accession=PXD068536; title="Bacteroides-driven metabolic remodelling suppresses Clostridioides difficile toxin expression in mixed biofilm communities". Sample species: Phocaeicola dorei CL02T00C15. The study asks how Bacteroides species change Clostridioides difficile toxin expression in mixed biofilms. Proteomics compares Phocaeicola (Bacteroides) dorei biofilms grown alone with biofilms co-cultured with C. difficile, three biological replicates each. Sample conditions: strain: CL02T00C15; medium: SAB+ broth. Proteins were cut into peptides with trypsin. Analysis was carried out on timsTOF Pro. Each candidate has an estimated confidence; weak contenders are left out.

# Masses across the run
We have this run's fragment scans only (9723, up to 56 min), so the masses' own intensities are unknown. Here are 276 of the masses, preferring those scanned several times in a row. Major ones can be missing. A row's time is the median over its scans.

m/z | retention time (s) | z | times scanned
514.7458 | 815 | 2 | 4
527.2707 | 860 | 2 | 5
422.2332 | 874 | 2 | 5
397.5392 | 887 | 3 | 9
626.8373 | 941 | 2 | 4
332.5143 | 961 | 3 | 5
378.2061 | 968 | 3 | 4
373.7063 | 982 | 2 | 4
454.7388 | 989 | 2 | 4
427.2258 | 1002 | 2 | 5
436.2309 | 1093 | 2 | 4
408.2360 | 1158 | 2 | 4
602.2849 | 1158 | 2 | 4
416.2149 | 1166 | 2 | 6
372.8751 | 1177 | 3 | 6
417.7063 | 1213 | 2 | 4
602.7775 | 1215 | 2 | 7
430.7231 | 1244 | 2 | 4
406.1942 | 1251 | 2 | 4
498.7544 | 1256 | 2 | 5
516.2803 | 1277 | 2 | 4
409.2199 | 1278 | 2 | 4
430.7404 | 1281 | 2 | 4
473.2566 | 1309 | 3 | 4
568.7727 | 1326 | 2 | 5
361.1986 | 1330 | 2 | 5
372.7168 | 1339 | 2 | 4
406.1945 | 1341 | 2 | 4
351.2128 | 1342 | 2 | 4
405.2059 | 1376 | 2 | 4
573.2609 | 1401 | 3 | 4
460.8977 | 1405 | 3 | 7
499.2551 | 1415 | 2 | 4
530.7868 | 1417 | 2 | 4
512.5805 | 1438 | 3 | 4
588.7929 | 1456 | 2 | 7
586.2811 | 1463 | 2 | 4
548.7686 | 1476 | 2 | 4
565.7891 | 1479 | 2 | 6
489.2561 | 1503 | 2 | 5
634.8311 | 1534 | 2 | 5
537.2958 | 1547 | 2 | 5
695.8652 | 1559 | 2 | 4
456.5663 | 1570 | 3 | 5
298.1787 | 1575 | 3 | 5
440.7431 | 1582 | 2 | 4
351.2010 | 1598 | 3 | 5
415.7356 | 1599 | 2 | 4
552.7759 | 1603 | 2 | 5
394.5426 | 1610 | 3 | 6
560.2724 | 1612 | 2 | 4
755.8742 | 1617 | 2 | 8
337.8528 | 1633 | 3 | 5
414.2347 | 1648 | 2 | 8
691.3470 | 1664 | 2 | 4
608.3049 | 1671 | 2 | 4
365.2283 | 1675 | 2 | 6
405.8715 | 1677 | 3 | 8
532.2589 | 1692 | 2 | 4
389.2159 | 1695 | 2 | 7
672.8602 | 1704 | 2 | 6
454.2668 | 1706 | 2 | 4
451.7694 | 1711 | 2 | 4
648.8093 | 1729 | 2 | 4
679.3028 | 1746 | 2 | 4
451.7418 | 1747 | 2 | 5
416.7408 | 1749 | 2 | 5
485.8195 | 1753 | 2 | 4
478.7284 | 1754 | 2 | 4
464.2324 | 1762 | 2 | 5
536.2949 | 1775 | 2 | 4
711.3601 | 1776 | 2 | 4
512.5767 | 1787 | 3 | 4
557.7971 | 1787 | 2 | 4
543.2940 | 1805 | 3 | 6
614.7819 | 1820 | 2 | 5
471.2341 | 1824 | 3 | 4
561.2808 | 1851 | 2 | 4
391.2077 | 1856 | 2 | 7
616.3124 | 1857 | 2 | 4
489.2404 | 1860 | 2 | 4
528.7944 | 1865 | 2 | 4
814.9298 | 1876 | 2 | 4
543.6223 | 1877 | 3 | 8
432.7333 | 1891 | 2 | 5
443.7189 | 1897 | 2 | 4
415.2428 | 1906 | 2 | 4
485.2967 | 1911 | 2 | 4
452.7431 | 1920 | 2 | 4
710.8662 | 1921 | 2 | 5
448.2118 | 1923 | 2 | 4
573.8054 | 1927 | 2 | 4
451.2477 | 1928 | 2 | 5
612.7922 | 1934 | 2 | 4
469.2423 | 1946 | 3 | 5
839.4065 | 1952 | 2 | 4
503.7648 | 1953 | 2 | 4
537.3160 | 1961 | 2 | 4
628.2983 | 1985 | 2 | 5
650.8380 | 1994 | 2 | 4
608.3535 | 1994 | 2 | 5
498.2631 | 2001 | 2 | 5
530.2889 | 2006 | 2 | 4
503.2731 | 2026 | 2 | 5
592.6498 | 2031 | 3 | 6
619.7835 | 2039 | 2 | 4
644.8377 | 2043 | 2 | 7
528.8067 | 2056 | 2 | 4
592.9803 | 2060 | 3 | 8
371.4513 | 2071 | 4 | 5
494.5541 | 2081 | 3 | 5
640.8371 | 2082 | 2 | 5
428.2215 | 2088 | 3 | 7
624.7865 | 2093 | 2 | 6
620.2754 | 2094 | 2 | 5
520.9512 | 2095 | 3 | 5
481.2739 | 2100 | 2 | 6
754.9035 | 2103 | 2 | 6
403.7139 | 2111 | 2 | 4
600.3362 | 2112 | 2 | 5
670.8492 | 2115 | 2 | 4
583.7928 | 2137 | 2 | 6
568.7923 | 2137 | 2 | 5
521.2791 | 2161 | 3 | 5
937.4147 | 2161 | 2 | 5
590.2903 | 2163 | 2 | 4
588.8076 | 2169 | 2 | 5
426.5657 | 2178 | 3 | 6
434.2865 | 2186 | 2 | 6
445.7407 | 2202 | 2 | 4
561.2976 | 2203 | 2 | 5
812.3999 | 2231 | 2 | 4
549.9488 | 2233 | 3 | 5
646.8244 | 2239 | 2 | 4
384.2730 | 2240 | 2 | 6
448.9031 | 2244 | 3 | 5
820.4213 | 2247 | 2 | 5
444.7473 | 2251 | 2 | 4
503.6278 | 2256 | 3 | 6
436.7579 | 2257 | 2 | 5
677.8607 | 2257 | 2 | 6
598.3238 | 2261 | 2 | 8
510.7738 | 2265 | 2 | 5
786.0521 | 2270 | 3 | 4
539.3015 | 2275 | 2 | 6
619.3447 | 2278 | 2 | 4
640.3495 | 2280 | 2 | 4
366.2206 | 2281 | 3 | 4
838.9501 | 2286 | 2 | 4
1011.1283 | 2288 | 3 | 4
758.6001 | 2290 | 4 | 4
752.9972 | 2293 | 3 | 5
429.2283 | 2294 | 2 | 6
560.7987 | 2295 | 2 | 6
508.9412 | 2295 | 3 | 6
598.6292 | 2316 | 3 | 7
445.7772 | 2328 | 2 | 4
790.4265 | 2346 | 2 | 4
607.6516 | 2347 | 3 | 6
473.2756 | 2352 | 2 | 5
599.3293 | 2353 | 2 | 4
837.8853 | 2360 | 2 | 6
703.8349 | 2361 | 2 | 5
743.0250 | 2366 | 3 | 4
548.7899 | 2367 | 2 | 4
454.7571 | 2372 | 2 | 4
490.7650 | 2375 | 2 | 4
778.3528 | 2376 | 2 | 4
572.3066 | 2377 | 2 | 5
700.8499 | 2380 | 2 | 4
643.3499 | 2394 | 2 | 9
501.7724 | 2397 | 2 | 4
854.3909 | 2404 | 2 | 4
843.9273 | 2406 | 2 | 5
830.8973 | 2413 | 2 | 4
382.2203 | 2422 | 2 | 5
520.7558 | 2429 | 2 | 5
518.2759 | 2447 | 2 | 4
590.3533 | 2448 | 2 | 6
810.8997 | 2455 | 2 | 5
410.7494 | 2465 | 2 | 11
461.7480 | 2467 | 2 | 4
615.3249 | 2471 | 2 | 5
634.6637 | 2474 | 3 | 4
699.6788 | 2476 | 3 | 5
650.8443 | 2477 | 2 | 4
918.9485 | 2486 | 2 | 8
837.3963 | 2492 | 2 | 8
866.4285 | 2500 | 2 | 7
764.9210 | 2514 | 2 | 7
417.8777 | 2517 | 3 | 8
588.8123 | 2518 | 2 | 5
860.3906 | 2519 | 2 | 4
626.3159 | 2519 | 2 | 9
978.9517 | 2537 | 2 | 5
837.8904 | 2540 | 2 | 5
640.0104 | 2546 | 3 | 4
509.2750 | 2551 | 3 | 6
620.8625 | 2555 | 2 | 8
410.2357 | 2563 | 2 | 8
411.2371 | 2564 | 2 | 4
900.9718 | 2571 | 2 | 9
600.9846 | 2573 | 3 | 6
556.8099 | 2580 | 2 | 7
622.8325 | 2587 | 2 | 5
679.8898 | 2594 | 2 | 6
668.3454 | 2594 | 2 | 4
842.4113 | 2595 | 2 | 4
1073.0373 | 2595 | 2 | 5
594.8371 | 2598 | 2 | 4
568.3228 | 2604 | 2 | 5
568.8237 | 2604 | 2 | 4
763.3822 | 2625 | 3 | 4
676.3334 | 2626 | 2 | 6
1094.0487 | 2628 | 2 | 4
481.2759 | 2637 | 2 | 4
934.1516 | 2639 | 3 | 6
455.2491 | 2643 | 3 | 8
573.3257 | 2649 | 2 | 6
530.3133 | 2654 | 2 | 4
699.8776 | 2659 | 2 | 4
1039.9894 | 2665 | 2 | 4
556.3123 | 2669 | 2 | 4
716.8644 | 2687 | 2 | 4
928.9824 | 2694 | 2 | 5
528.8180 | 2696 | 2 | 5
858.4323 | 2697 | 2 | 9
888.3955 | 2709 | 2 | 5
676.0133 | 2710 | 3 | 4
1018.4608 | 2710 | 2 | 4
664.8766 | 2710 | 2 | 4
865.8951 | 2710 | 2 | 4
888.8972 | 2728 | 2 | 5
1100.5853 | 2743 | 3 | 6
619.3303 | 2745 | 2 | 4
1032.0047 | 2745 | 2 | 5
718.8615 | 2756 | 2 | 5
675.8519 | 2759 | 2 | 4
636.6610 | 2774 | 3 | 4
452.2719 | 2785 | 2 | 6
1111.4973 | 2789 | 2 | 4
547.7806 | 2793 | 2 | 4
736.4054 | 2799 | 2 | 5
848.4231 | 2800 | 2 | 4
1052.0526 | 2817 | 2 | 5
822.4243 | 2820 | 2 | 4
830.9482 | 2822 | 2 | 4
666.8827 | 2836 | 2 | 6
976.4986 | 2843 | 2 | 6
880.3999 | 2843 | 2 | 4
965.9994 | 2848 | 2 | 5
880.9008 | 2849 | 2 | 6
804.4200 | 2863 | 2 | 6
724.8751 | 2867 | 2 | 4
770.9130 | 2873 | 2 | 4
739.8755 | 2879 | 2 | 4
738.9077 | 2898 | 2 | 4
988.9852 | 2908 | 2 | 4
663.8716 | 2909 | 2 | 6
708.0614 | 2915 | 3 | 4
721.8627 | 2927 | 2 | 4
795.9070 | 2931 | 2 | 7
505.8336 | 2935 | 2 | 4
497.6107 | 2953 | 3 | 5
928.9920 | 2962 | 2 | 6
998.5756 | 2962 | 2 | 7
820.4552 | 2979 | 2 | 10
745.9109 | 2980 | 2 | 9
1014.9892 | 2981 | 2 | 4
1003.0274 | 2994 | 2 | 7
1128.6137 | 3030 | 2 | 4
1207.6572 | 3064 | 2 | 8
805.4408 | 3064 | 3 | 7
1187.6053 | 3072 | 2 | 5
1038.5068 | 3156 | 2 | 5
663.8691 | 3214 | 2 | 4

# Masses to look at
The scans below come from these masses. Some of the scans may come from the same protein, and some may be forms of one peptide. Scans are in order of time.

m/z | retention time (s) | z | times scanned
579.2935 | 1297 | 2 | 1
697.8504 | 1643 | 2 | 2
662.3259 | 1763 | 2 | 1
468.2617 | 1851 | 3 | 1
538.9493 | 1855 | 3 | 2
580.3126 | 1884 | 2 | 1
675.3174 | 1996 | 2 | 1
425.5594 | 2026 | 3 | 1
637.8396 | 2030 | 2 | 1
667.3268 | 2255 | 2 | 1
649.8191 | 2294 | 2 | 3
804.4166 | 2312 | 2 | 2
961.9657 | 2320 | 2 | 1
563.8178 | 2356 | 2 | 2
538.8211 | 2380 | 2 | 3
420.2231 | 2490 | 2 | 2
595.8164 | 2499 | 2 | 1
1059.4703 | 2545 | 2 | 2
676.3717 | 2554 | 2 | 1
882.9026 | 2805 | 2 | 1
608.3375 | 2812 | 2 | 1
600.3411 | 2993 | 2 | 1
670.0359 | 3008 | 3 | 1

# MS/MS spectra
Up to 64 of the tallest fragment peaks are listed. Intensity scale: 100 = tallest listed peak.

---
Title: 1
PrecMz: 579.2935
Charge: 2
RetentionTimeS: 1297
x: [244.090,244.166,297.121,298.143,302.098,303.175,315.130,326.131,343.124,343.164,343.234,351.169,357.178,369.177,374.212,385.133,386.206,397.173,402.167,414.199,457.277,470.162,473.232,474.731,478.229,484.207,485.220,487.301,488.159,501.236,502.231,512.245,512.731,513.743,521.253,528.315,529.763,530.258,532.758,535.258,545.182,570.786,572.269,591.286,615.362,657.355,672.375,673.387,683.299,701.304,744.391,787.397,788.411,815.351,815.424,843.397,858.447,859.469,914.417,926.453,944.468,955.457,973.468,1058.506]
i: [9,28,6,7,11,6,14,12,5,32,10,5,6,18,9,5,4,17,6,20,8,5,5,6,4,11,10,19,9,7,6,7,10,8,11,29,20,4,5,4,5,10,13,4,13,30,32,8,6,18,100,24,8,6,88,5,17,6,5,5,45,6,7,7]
Putative IDs:
  VNEASEANVPK (0.99)
Source protein: RagB/SusD family nutrient uptake outer membrane protein (E1I98_22265, A0A4R4GBG2)
Ions assigned: 244.166: y(2) | 343.234: y(3) | 457.277: y(4) | 528.315: y(5) | 657.355: y(6) | 744.391: y(7) | 815.424: y(8) | 944.468: y(9) | 1058.506: y(10) | 529.763: y(10)++ | 343.164: b(3) | 414.199: b(4) | 501.236: b(5) | 701.304: b(7) | 815.351: b(8) | 914.417: b(9) | 926.453: y(9)-H2O | 521.253: y(10)-NH3++ | 326.131: b(3)-NH3 | 397.173: b(4)-NH3 | 484.207: b(5)-NH3 | 683.299: b(7)-H2O | 386.206: a(4) | 570.786: precursor-NH3++ | 297.121: int(NEA-H2O) | 315.130: int(NEA)
Apparently also in the isolation window: ADDADGQLAGAR/2 at m/z 580.27, with 302.098: b(3) | 303.175: y(3) | 374.212: y(4) | 487.301: y(5) | 488.159: b(5) | 545.182: b(6) | 672.375: y(7) | 858.447: y(9) | 973.468: y(10)

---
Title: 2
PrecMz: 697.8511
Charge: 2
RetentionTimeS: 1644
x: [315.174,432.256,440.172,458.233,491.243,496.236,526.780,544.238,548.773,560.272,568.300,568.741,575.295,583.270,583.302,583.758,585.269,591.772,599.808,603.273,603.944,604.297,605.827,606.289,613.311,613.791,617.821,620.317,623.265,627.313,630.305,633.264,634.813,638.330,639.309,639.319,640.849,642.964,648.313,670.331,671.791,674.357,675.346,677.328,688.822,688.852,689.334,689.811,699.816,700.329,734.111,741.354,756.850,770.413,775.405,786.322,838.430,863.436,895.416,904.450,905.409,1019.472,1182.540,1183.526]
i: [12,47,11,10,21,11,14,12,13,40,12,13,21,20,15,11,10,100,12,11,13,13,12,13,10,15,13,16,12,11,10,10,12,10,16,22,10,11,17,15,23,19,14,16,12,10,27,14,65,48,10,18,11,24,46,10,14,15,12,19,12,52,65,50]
Putative IDs:
  VIYDETNQTGVR (0.99)
Source protein: DUF4138 domain-containing protein (QNN11_20895, A0A413GLM8)
Ions assigned: 432.256: y(4) | 674.357: y(6) | 775.405: y(7) | 904.450: y(8) | 1019.472: y(9) | 1182.540: y(10) | 591.772: y(10)++ | 648.313: y(11)++ | 639.309: y(11)-H2O++ | 689.334: precursor-NH3++

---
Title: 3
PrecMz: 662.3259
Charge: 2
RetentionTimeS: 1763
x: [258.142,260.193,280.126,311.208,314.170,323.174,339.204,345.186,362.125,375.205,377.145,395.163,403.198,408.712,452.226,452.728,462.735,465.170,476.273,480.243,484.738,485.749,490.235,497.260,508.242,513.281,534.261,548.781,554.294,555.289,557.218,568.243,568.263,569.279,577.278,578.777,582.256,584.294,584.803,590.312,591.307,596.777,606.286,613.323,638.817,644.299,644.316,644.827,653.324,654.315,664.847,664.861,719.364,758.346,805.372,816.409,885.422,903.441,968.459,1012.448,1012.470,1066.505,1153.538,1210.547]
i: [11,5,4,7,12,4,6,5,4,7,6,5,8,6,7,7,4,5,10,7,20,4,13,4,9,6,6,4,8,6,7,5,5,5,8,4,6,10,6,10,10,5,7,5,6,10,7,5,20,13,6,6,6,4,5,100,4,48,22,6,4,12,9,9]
Putative IDs:
  LGSYSPENSELK (0.99)
Source protein: NigD-like protein (F2Y51_05070, A0A4Q5HYI8)
Ions assigned: 260.193: y(2) | 476.273: y(4) | 590.312: y(5) | 719.364: y(6) | 816.409: y(7) | 408.712: y(7)++ | 903.441: y(8) | 452.226: y(8)++ | 1066.505: y(9) | 1153.538: y(10) | 577.278: y(10)++ | 1210.547: y(11) | 258.142: b(3) | 508.242: b(5) | 885.422: y(8)-H2O | 568.263: y(10)-H2O++ | 596.777: y(11)-H2O++ | 403.198: b(4)-H2O | 490.235: b(5)-H2O | 480.243: a(5) | 653.324: precursor-H2O++ | 557.218: int(PENSE) | 452.728: y(8)++ iso1

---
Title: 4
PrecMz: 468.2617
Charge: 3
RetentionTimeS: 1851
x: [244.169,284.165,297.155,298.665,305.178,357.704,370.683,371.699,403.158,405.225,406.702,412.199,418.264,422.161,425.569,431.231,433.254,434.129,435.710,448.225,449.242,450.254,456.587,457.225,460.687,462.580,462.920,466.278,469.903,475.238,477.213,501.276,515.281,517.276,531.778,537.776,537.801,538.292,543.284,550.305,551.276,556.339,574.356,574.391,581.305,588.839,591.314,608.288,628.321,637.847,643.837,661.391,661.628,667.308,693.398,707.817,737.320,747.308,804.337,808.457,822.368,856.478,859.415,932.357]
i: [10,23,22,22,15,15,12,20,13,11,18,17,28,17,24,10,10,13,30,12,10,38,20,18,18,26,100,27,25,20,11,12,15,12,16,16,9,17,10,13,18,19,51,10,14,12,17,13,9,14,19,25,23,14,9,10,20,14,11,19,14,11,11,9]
Putative IDs:
  KLSHEFSGVLTGK (0.99)
Source protein: Glutamate dehydrogenase (E1I98_18910, A0A4R4GEW2)
Ions assigned: 305.178: y(3) | 418.264: y(4) | 574.356: y(6) | 661.391: y(7) | 808.457: y(8) | 537.776: y(10)++ | 581.305: y(11)++ | 637.847: y(12)++ | 466.278: b(4) | 371.699: b(6)++ | 556.339: y(6)-H2O | 449.242: b(4)-NH3 | 406.702: b(7)-NH3++ | 591.314: b(11)-H2O++ | 462.580: precursor-NH3+++

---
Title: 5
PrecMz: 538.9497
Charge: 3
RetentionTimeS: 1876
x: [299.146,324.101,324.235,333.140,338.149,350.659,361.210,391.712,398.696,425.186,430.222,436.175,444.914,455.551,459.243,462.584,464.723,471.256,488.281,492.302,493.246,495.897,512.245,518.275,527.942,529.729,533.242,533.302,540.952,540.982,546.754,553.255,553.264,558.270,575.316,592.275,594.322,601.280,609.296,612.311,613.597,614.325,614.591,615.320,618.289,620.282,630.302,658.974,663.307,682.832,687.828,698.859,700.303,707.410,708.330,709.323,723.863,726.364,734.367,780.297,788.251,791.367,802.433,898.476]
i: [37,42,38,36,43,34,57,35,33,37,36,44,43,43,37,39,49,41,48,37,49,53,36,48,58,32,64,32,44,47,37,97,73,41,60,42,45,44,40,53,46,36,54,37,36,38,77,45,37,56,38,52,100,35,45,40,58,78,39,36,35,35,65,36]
Putative IDs:
  FAEHSQLNLSQVNK (0.90)
Source protein: Isoleucine--tRNA ligase (ileS, A0AAE4LQR0)
Ions assigned: 488.281: y(4) | 575.316: y(5) | 802.433: y(7) | 698.859: y(12)++ | 734.367: y(13)++ | 700.303: b(6) | 350.659: b(6)++ | 471.256: y(4)-NH3 | 512.245: b(9)-NH3++

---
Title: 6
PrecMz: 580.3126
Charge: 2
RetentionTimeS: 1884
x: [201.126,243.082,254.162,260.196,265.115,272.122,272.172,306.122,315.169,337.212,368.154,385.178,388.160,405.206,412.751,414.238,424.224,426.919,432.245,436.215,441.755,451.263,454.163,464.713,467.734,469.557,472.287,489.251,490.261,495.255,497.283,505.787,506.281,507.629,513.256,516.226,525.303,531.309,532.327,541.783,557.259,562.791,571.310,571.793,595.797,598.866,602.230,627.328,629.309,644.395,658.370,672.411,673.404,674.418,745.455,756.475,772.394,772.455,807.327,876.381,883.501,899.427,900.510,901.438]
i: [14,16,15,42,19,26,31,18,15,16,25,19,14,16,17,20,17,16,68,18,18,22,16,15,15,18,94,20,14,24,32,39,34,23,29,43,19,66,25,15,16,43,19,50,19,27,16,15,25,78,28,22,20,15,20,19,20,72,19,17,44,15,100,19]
Putative IDs:
  MQQQIVGDIK (0.99)
Source protein: Peptidylprolyl isomerase (CE91St7_05390, A0AA37KBR4)
Ions assigned: 260.196: y(2) | 432.245: y(4) | 531.309: y(5) | 644.395: y(6) | 772.455: y(7) | 900.510: y(8) | 388.160: b(3) | 516.226: b(4) | 629.309: b(5) | 414.238: y(4)-H2O | 883.501: y(8)-NH3 | 441.755: y(8)-H2O++ | 505.787: y(9)-H2O++ | 506.281: y(9)-NH3++ | 243.082: b(2)-NH3 | 571.310: precursor-H2O++ | 571.793: precursor-NH3++ | 272.122: int(VGD) | 385.178: int(QQQ)

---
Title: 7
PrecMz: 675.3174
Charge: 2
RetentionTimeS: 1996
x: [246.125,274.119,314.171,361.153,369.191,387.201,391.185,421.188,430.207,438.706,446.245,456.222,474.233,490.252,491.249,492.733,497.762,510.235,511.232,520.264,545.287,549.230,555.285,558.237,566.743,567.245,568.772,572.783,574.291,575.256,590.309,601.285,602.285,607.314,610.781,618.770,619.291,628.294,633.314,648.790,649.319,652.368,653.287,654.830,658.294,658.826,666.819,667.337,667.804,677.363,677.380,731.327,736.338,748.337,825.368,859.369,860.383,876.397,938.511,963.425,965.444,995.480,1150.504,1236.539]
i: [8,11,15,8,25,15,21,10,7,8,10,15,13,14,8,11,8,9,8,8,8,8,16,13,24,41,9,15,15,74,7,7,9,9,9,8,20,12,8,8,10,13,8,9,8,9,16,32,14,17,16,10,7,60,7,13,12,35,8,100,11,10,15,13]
Putative IDs:
  LSWSQEEVDEK (0.99)
Source protein: Glutamate dehydrogenase (E1I98_18910, A0A4R4GEW2)
Ions assigned: 391.185: y(3) | 490.252: y(4) | 619.291: y(5) | 748.337: y(6) | 876.397: y(7) | 438.706: y(7)++ | 963.425: y(8) | 575.256: y(9)++ | 1236.539: y(10) | 618.770: y(10)++ | 387.201: b(3) | 474.233: b(4) | 602.285: b(5) | 731.327: b(6) | 860.383: b(7) | 601.285: y(5)-H2O | 859.369: y(7)-NH3 | 566.743: y(9)-NH3++ | 369.191: b(3)-H2O | 456.222: b(4)-H2O | 246.125: int(SW-CO) | 274.119: int(SW) | 361.153: int(SWS)

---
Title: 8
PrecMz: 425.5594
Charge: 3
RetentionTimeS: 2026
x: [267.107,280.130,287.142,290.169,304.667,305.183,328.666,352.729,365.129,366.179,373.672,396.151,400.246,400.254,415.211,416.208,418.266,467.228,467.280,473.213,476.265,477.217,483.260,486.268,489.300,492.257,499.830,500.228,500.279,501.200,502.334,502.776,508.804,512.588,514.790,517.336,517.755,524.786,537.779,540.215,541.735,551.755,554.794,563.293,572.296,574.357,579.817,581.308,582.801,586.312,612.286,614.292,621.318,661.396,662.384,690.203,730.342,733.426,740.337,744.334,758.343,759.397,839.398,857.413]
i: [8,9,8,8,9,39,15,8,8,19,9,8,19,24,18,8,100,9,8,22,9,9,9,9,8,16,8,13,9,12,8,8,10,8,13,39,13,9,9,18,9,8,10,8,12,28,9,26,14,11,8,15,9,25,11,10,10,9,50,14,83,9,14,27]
Relative to scan 4, the neutral mass is about 128.11 Da lighter. Recurring here: scan 4's y(3), y(4), y(6), y(7), y(10)++ and y(11)++.
Putative IDs:
  LSHEFSGVLTGK (0.90)
Source protein: Glutamate dehydrogenase (E1I98_18910, A0A4R4GEW2)
Ions assigned: 305.183: y(3) | 418.266: y(4) | 517.336: y(5) | 574.357: y(6) | 661.396: y(7) | 537.779: y(10)++ | 581.308: y(11)++ | 467.228: b(4) | 614.292: b(5) | 758.343: b(7) | 857.413: b(8) | 400.254: y(4)-H2O | 572.296: y(11)-H2O++ | 740.337: b(7)-H2O | 839.398: b(8)-H2O | 267.107: int(HE)

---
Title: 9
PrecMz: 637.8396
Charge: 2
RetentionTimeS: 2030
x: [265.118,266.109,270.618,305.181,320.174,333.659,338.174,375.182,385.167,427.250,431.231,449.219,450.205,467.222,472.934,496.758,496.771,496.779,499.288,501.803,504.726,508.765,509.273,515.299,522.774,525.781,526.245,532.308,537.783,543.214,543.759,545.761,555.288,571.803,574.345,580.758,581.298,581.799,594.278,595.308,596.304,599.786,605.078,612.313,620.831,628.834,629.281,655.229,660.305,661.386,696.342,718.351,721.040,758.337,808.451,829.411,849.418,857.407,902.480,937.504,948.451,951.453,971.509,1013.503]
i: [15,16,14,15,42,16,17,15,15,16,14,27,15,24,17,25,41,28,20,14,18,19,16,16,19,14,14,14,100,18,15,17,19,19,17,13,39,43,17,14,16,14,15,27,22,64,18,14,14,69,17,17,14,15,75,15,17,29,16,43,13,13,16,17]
The same neutral mass as scan 8, in a different charge state and at about the same time. Recurring here: scan 8's b(4), b(7), b(8), y(3), y(6), y(7), y(10)++ and y(11)++.
Putative IDs:
  LSHEFSGVLTGK (0.99)
Source protein: Glutamate dehydrogenase (E1I98_18910, A0A4R4GEW2)
Ions assigned: 305.181: y(3) | 574.345: y(6) | 661.386: y(7) | 808.451: y(8) | 937.504: y(9) | 537.783: y(10)++ | 581.298: y(11)++ | 467.222: b(4) | 758.337: b(7) | 857.407: b(8) | 320.174: b(3)-H2O | 449.219: b(4)-H2O | 829.411: a(8) | 628.834: precursor-H2O++ | 581.799: y(11)++ iso1

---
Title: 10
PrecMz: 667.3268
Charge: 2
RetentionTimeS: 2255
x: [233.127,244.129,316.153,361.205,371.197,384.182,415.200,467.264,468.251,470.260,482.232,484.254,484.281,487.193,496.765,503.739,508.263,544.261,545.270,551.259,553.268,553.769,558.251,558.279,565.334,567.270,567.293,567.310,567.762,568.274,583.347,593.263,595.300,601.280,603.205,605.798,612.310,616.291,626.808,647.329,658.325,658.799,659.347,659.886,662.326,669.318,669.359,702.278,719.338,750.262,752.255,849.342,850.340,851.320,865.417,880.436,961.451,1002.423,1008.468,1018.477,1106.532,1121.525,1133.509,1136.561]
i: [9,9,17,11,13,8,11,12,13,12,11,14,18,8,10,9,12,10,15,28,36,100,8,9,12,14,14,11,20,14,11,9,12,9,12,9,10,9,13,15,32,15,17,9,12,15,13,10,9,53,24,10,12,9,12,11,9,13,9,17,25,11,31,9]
Putative IDs: unidentified

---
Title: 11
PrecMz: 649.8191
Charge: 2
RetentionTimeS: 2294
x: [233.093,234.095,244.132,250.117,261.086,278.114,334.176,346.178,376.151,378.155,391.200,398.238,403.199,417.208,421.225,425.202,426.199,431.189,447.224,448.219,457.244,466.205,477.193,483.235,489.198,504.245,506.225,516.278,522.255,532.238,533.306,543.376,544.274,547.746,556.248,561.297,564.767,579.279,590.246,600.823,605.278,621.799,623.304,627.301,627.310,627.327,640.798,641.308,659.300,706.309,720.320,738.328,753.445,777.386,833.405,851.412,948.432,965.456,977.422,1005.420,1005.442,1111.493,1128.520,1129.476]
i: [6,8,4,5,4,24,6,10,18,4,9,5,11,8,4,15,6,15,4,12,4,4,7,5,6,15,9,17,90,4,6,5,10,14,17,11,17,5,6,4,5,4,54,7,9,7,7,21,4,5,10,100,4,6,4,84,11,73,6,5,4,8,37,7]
Putative IDs:
  GIYNLDTPYDK (0.99)
Source protein: RagB/SusD family nutrient uptake outer membrane protein (E1I98_22265, A0A4R4GBG2)
Ions assigned: 425.202: y(3) | 522.255: y(4) | 623.304: y(5) | 738.328: y(6) | 851.412: y(7) | 965.456: y(8) | 483.235: y(8)++ | 1128.520: y(9) | 564.767: y(9)++ | 334.176: b(3) | 448.219: b(4) | 561.297: b(5) | 777.386: b(7) | 244.132: y(2)-H2O | 504.245: y(4)-H2O | 720.320: y(6)-H2O | 833.405: y(7)-H2O | 417.208: y(7)-H2O++ | 948.432: y(8)-NH3 | 1111.493: y(9)-NH3 | 556.248: y(9)-NH3++ | 431.189: b(4)-NH3 | 544.274: b(5)-NH3 | 659.300: b(6)-NH3 | 533.306: a(5) | 641.308: precursor-NH3++ | 250.117: int(YN-CO) | 278.114: int(YN) | 376.151: int(PYD) | 391.200: int(IYN) | 506.225: int(YNLD)

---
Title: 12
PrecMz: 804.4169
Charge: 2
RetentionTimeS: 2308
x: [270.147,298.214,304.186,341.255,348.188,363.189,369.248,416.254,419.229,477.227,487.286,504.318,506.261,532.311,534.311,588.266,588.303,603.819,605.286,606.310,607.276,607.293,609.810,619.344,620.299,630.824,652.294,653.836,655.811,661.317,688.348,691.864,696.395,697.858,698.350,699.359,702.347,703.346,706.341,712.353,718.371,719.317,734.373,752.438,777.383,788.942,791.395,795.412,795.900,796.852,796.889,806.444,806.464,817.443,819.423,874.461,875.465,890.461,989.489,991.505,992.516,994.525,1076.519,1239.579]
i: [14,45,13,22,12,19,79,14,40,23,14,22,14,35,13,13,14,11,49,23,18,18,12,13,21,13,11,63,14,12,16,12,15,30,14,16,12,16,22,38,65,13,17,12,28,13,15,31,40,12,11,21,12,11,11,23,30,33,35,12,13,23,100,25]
Putative IDs:
  LAIAYSDGVIQNSEK (0.99)
Source protein: starch synthase (GKD17_08860, A0A858XLW6)
Ions assigned: 363.189: y(3) | 477.227: y(4) | 605.286: y(5) | 718.371: y(6) | 817.443: y(7) | 874.461: y(8) | 989.489: y(9) | 1076.519: y(10) | 1239.579: y(11) | 620.299: y(11)++ | 655.811: y(12)++ | 712.353: y(13)++ | 298.214: b(3) | 369.248: b(4) | 532.311: b(5) | 619.344: b(6) | 734.373: b(7) | 791.395: b(8) | 890.461: b(9) | 588.266: y(5)-NH3 | 703.346: y(13)-H2O++ | 341.255: a(4) | 504.318: a(5) | 795.412: precursor-H2O++ | 795.900: precursor-NH3++ | 348.188: int(IAY) | 419.229: int(AIAY)

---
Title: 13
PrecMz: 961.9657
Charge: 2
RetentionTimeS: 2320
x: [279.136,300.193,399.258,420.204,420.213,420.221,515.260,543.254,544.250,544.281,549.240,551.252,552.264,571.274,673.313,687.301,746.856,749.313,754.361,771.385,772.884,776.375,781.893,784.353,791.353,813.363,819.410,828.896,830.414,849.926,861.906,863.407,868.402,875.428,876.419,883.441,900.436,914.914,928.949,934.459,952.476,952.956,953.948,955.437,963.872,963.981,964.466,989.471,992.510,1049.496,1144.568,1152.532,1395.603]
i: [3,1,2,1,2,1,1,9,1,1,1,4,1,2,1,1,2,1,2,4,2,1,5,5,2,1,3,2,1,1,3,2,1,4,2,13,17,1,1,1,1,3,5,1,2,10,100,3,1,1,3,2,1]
Putative IDs:
  TVVVENEYNPNIMDASK (0.90)
Source protein: TonB-dependent receptor (FSA04_11190, A0A5C6L571)
Ions assigned: 420.213: y(4) | 551.252: y(5) | 875.428: y(8) | 989.471: y(9) | 1152.532: y(10) | 1395.603: y(12) | 861.906: y(15)++ | 300.193: b(3) | 399.258: b(4) | 771.385: b(7) | 934.459: b(8) | 754.361: b(7)-NH3 | 952.956: precursor-H2O++

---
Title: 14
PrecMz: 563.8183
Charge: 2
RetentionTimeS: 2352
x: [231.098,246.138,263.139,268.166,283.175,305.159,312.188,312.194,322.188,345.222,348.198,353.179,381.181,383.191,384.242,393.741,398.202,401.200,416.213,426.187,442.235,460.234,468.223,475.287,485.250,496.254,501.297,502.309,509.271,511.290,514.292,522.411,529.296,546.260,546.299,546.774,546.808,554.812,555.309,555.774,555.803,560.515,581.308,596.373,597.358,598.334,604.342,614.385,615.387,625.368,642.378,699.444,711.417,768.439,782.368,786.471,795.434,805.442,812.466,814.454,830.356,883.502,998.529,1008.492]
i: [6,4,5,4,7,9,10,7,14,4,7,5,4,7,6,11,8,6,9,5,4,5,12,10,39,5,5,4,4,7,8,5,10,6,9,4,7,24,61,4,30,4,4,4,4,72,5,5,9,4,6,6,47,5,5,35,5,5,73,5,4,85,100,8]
Putative IDs:
  KDATLLYFR (0.99)
Source protein: RagB/SusD family nutrient uptake outer membrane protein (E1I98_22265, A0A4R4GBG2)
Ions assigned: 322.188: y(2) | 485.250: y(3) | 598.334: y(4) | 711.417: y(5) | 812.466: y(6) | 883.502: y(7) | 998.529: y(8) | 416.213: b(4) | 529.296: b(5) | 642.378: b(6) | 805.442: b(7) | 305.159: y(2)-NH3 | 468.223: y(3)-NH3 | 581.308: y(4)-NH3 | 795.434: y(6)-NH3 | 398.202: b(4)-H2O | 511.290: b(5)-H2O | 614.385: a(6) | 554.812: precursor-H2O++ | 401.200: int(DATL)

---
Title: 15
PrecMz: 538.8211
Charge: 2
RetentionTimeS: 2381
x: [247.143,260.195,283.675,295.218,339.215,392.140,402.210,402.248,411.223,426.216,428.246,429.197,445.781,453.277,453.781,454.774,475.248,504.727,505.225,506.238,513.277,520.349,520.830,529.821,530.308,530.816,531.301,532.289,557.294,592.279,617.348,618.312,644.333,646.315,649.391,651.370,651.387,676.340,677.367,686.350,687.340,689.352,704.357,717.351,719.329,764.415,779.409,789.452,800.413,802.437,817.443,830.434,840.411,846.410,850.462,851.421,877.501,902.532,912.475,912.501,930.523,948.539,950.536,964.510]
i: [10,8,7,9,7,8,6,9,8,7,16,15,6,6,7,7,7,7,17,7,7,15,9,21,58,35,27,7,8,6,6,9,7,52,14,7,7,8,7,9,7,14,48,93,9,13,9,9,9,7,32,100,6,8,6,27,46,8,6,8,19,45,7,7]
Putative IDs:
  KAIDEFLLK (0.99)
Source protein: Thioredoxin (trxA, A0A5M5ZW57)
Ions assigned: 260.195: y(2) | 520.349: y(4) | 649.391: y(5) | 764.415: y(6) | 877.501: y(7) | 948.539: y(8) | 428.246: b(4) | 557.294: b(5) | 704.357: b(6) | 817.443: b(7) | 930.523: b(8) | 295.218: b(3)-H2O | 411.223: b(4)-NH3 | 686.350: b(6)-H2O | 687.340: b(6)-NH3 | 800.413: b(7)-NH3 | 912.501: b(8)-H2O | 789.452: a(7) | 902.532: a(8) | 529.821: precursor-H2O++ | 530.308: precursor-NH3++ | 429.197: int(AIDE) | 505.225: int(IDEF)

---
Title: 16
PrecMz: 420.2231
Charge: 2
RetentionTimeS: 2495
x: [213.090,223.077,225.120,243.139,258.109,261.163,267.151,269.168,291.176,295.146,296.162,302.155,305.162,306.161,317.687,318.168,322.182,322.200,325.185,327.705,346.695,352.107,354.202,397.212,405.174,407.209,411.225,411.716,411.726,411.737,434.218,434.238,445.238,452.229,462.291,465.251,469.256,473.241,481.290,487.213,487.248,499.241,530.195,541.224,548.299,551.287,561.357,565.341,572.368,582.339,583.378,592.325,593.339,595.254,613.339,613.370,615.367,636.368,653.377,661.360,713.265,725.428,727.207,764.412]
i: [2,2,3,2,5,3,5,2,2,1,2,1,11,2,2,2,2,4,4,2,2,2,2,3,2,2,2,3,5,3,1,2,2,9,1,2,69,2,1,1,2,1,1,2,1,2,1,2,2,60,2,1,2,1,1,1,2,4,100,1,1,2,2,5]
Putative IDs:
  GEALFFR (0.98)
Source protein: RagB/SusD family nutrient uptake outer membrane protein (E1I98_22265, A0A4R4GBG2)
Ions assigned: 469.256: y(3) | 582.339: y(4) | 653.377: y(5) | 258.109: b(3) | 305.162: y(2)-NH3 | 452.229: y(3)-NH3 | 764.412: y(6)-H2O | 267.151: int(FF-CO) | 295.146: int(FF)

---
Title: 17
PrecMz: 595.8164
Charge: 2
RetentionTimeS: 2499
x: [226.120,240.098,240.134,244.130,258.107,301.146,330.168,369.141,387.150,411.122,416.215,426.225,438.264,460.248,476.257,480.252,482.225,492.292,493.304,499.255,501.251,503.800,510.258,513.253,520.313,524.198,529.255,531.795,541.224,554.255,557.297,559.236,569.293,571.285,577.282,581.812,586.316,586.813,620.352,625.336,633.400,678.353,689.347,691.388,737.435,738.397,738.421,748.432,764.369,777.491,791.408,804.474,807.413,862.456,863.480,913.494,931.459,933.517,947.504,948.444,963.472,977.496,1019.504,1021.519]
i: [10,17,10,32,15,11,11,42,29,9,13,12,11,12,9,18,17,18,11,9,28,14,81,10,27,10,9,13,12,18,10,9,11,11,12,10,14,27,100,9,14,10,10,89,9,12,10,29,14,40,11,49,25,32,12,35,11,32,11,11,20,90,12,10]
Putative IDs:
  EQELAGAFGIR (0.99)
Source protein: Thioredoxin (trxA, A0A5M5ZW57)
Ions assigned: 492.292: y(4) | 620.352: y(6) | 691.388: y(7) | 804.474: y(8) | 933.517: y(9) | 258.107: b(2) | 387.150: b(3) | 240.098: b(2)-H2O | 369.141: b(3)-H2O | 482.225: b(4)-H2O | 586.813: precursor-H2O++

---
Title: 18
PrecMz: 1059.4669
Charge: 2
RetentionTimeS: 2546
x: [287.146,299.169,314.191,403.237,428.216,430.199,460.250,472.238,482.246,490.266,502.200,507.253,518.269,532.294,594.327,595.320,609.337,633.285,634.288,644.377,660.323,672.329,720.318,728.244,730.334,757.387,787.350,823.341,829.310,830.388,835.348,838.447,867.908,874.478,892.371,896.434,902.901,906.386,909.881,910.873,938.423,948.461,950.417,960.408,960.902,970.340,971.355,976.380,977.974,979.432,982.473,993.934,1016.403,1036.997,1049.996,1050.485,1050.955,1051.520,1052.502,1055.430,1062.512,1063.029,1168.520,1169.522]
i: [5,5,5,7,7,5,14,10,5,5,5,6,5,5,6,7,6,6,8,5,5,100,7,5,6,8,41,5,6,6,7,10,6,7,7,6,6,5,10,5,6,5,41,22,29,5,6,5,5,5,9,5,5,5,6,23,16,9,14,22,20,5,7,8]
Putative IDs:
  VVTMSDSDGYIYDPDGIDR (0.99)
Source protein: Glutamate dehydrogenase (E1I98_18910, A0A4R4GEW2)
Ions assigned: 403.237: y(3) | 460.250: y(4) | 672.329: y(6) | 787.350: y(7) | 950.417: y(8) | 909.881: y(16)++ | 960.408: y(17)++ | 518.269: b(5) | 633.285: b(6) | 720.318: b(7) | 835.348: b(8) | 892.371: b(9) | 1055.430: b(10) | 1168.520: b(11) | 490.266: a(5) | 1050.485: precursor-H2O++ | 1050.955: precursor-NH3++ | 960.902: y(17)++ iso1 | 1169.522: b(11) iso1

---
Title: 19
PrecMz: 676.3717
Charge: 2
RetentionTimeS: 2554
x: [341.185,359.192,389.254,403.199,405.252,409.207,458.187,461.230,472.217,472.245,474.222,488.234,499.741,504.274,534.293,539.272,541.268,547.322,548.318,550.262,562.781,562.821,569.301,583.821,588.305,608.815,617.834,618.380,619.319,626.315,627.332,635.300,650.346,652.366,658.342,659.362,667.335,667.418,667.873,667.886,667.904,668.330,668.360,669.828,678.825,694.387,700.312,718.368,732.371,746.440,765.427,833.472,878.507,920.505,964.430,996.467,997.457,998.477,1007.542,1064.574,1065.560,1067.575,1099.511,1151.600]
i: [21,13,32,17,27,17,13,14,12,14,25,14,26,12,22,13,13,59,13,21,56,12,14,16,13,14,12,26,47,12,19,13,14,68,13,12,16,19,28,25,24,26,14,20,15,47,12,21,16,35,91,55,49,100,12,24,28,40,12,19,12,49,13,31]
Putative IDs:
  VTSGEIAFSTLAR (0.90)
Source protein: Peptidylprolyl isomerase (CE91St7_05390, A0AA37KBR4)
Ions assigned: 547.322: y(5) | 694.387: y(6) | 765.427: y(7) | 878.507: y(8) | 1007.542: y(9) | 504.274: y(9)++ | 1064.574: y(10) | 1151.600: y(11) | 474.222: b(5) | 658.342: b(7) | 617.834: y(12)-H2O++ | 569.301: b(6)-H2O
Apparently also in the isolation window: VSVFSSQASSLIK/2 at m/z 676.87, with 618.380: y(6) | 746.440: y(7) | 833.472: y(8) | 920.505: y(9) | 1067.575: y(10)

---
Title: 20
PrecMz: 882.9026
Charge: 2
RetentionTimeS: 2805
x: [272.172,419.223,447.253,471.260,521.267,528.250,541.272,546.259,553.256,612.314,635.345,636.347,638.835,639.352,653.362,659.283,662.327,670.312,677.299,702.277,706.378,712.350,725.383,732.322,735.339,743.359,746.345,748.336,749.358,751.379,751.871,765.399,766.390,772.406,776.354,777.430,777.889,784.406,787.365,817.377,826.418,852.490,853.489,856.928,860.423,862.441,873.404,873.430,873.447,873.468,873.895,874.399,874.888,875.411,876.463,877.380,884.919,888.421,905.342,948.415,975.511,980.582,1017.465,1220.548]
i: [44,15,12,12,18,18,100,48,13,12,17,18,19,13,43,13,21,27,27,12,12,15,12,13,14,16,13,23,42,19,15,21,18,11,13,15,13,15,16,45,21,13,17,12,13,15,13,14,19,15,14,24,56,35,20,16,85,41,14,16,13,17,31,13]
Putative IDs:
  MATELMAEAFEPGDPR (0.99)
Source protein: RagB/SusD family nutrient uptake outer membrane protein (E1I98_22265, A0A4R4GBG2)
Ions assigned: 272.172: y(2) | 541.272: y(5) | 670.312: y(6) | 817.377: y(7) | 888.421: y(8) | 1017.465: y(9) | 546.259: b(5) | 677.299: b(6) | 748.336: b(7) | 877.380: b(8) | 948.415: b(9) | 528.250: b(5)-H2O | 659.283: b(6)-H2O | 873.895: precursor-H2O++ | 874.399: precursor-H2O++ iso1

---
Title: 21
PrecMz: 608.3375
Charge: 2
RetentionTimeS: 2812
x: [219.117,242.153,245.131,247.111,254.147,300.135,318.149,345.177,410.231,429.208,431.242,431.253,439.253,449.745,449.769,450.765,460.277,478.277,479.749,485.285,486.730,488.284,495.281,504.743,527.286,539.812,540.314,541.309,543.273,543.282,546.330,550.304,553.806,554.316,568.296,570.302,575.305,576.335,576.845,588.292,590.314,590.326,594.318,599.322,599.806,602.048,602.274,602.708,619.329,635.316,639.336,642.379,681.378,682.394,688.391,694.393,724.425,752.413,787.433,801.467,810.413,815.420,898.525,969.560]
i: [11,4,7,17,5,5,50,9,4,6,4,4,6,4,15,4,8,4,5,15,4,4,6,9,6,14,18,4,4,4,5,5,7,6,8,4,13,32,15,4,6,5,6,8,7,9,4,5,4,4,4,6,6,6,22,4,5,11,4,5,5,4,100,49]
Putative IDs:
  M[Oxidation]VAPILDELAK (0.99)
Source protein: Thioredoxin (trxA, A0A5M5ZW57)
Ions assigned: 460.277: y(4) | 575.305: y(5) | 688.391: y(6) | 801.467: y(7) | 898.525: y(8) | 449.769: y(8)++ | 969.560: y(9) | 485.285: y(9)++ | 247.111: b(2) | 318.149: b(3) | 300.135: b(3)-H2O | 219.117: a(2) | 576.335: precursor-CH4SO++ | 439.253: int(PILD) | 568.296: int(PILDE) | 681.378: int(PILDEL)

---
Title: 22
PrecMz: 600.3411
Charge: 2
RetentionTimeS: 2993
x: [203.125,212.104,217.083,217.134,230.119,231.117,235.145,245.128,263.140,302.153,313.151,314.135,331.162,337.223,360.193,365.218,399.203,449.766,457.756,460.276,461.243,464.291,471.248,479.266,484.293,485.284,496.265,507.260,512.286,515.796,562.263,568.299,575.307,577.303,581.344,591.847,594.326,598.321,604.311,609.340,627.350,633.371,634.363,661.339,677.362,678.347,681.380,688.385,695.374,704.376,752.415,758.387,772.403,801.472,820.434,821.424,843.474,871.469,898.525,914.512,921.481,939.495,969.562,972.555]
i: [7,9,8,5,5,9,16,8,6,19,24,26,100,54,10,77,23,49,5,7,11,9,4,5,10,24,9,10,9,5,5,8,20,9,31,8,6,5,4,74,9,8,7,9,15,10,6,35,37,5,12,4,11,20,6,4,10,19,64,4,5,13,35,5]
Against scan 21, the neutral mass is about 15.99 Da lighter. The peaks in common include that scan's y(4), y(5), y(6), y(7), y(8), y(8)++, y(9) and y(9)++. Moved by the same mass: scan 21's b(2) to 231.117, b(3) to 302.153.
Putative IDs:
  MVAPILDELAK (0.99)
Source protein: Thioredoxin (trxA, A0A5M5ZW57)
Ions assigned: 460.276: y(4) | 575.307: y(5) | 688.385: y(6) | 801.472: y(7) | 898.525: y(8) | 449.766: y(8)++ | 969.562: y(9) | 485.284: y(9)++ | 231.117: b(2) | 302.153: b(3) | 399.203: b(4) | 512.286: b(5) | 484.293: a(5) | 471.248: int(ILDE) | 568.299: int(PILDE) | 681.380: int(PILDEL)

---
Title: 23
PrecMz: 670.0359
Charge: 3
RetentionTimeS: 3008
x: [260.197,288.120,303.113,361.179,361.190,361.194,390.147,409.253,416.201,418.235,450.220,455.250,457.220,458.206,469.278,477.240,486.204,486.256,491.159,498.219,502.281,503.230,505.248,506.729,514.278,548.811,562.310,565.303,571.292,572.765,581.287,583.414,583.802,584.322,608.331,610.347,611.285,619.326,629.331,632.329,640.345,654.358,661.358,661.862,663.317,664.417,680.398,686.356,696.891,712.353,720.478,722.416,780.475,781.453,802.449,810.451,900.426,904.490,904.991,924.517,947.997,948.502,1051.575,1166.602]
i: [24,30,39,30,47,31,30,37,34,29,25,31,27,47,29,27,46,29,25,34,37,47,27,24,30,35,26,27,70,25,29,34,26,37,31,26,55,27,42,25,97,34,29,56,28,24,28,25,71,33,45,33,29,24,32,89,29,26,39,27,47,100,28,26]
Putative IDs:
  LSGMNLIIDDTDHPLIIK (0.99)
Source protein: starch synthase (GKD17_08860, A0A858XLW6)
Ions assigned: 260.197: y(2) | 583.414: y(5) | 720.478: y(6) | 1051.575: y(9) | 1166.602: y(10) | 583.802: y(10)++ | 640.345: y(11)++ | 696.891: y(12)++ | 810.451: y(14)++ | 904.490: y(16)++ | 947.997: y(17)++ | 503.230: b(5) | 409.253: y(7)-H2O++ | 486.204: b(5)-NH3 | 303.113: int(GMN) | 904.991: y(16)++ iso1 | 948.502: y(17)++ iso1

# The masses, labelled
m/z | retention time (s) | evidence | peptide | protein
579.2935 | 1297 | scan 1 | VNEASEANVPK | RagB/SusD family nutrient uptake outer membrane protein (A0A4R4GBG2)
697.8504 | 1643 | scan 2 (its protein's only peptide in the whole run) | VIYDETNQTGVR | DUF4138 domain-containing protein (A0A413GLM8) (rests on one peptide)
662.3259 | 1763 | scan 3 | LGSYSPENSELK | NigD-like protein (A0A4Q5HYI8)
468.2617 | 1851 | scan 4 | KLSHEFSGVLTGK | Glutamate dehydrogenase (A0A4R4GEW2)
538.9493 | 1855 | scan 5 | FAEHSQLNLSQVNK | ileS
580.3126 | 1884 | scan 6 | MQQQIVGDIK | Peptidylprolyl isomerase (A0AA37KBR4)
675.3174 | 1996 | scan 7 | LSWSQEEVDEK | Glutamate dehydrogenase (A0A4R4GEW2)
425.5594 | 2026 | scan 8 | LSHEFSGVLTGK | Glutamate dehydrogenase (A0A4R4GEW2)
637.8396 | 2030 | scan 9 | LSHEFSGVLTGK | Glutamate dehydrogenase (A0A4R4GEW2)
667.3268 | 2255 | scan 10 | not assigned | -
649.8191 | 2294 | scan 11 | GIYNLDTPYDK | RagB/SusD family nutrient uptake outer membrane protein (A0A4R4GBG2)
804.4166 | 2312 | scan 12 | LAIAYSDGVIQNSEK | starch synthase (A0A858XLW6)
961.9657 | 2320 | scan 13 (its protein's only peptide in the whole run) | TVVVENEYNPNIMDASK | TonB-dependent receptor (A0A5C6L571) (rests on one peptide)
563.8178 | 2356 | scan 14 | KDATLLYFR | RagB/SusD family nutrient uptake outer membrane protein (A0A4R4GBG2)
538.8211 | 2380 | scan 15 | KAIDEFLLK | trxA
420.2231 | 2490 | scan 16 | GEALFFR | RagB/SusD family nutrient uptake outer membrane protein (A0A4R4GBG2)
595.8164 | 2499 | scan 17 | EQELAGAFGIR | trxA
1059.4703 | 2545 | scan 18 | VVTMSDSDGYIYDPDGIDR | Glutamate dehydrogenase (A0A4R4GEW2)
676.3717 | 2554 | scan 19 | VTSGEIAFSTLAR | Peptidylprolyl isomerase (A0AA37KBR4)
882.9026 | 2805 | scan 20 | MATELMAEAFEPGDPR | RagB/SusD family nutrient uptake outer membrane protein (A0A4R4GBG2)
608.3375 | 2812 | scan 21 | M[Oxidation]VAPILDELAK | trxA
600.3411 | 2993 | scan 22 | MVAPILDELAK | trxA
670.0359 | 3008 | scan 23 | LSGMNLIIDDTDHPLIIK | starch synthase (A0A858XLW6)

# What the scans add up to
- Scans 1, 11, 14, 16 and 20: 5 peptides of RagB/SusD family nutrient uptake outer membrane protein (E1I98_22265, A0A4R4GBG2). These scans cover residues 141-147, 168-178, 244-254 and 308-332 of its 507 residues.
- Scans 4, 7, 8, 9 and 18: 4 peptides of Glutamate dehydrogenase (E1I98_18910, A0A4R4GEW2). These scans cover residues 181-193, 254-272 and 387-397 of its 444 residues.
- Scans 6 and 19: 2 peptides of Peptidylprolyl isomerase (CE91St7_05390, A0AA37KBR4). These scans cover residues 143-152 and 207-219 of its 456 residues.
- Scans 12 and 23: 2 peptides of starch synthase (GKD17_08860, A0A858XLW6). These scans cover residues 63-80 and 218-232 of its 274 residues.
- Scans 15, 17, 21 and 22: 3 peptides of Thioredoxin (trxA, A0A5M5ZW57). These scans cover residues 86-96, 112-122 and 150-158 of its 159 residues.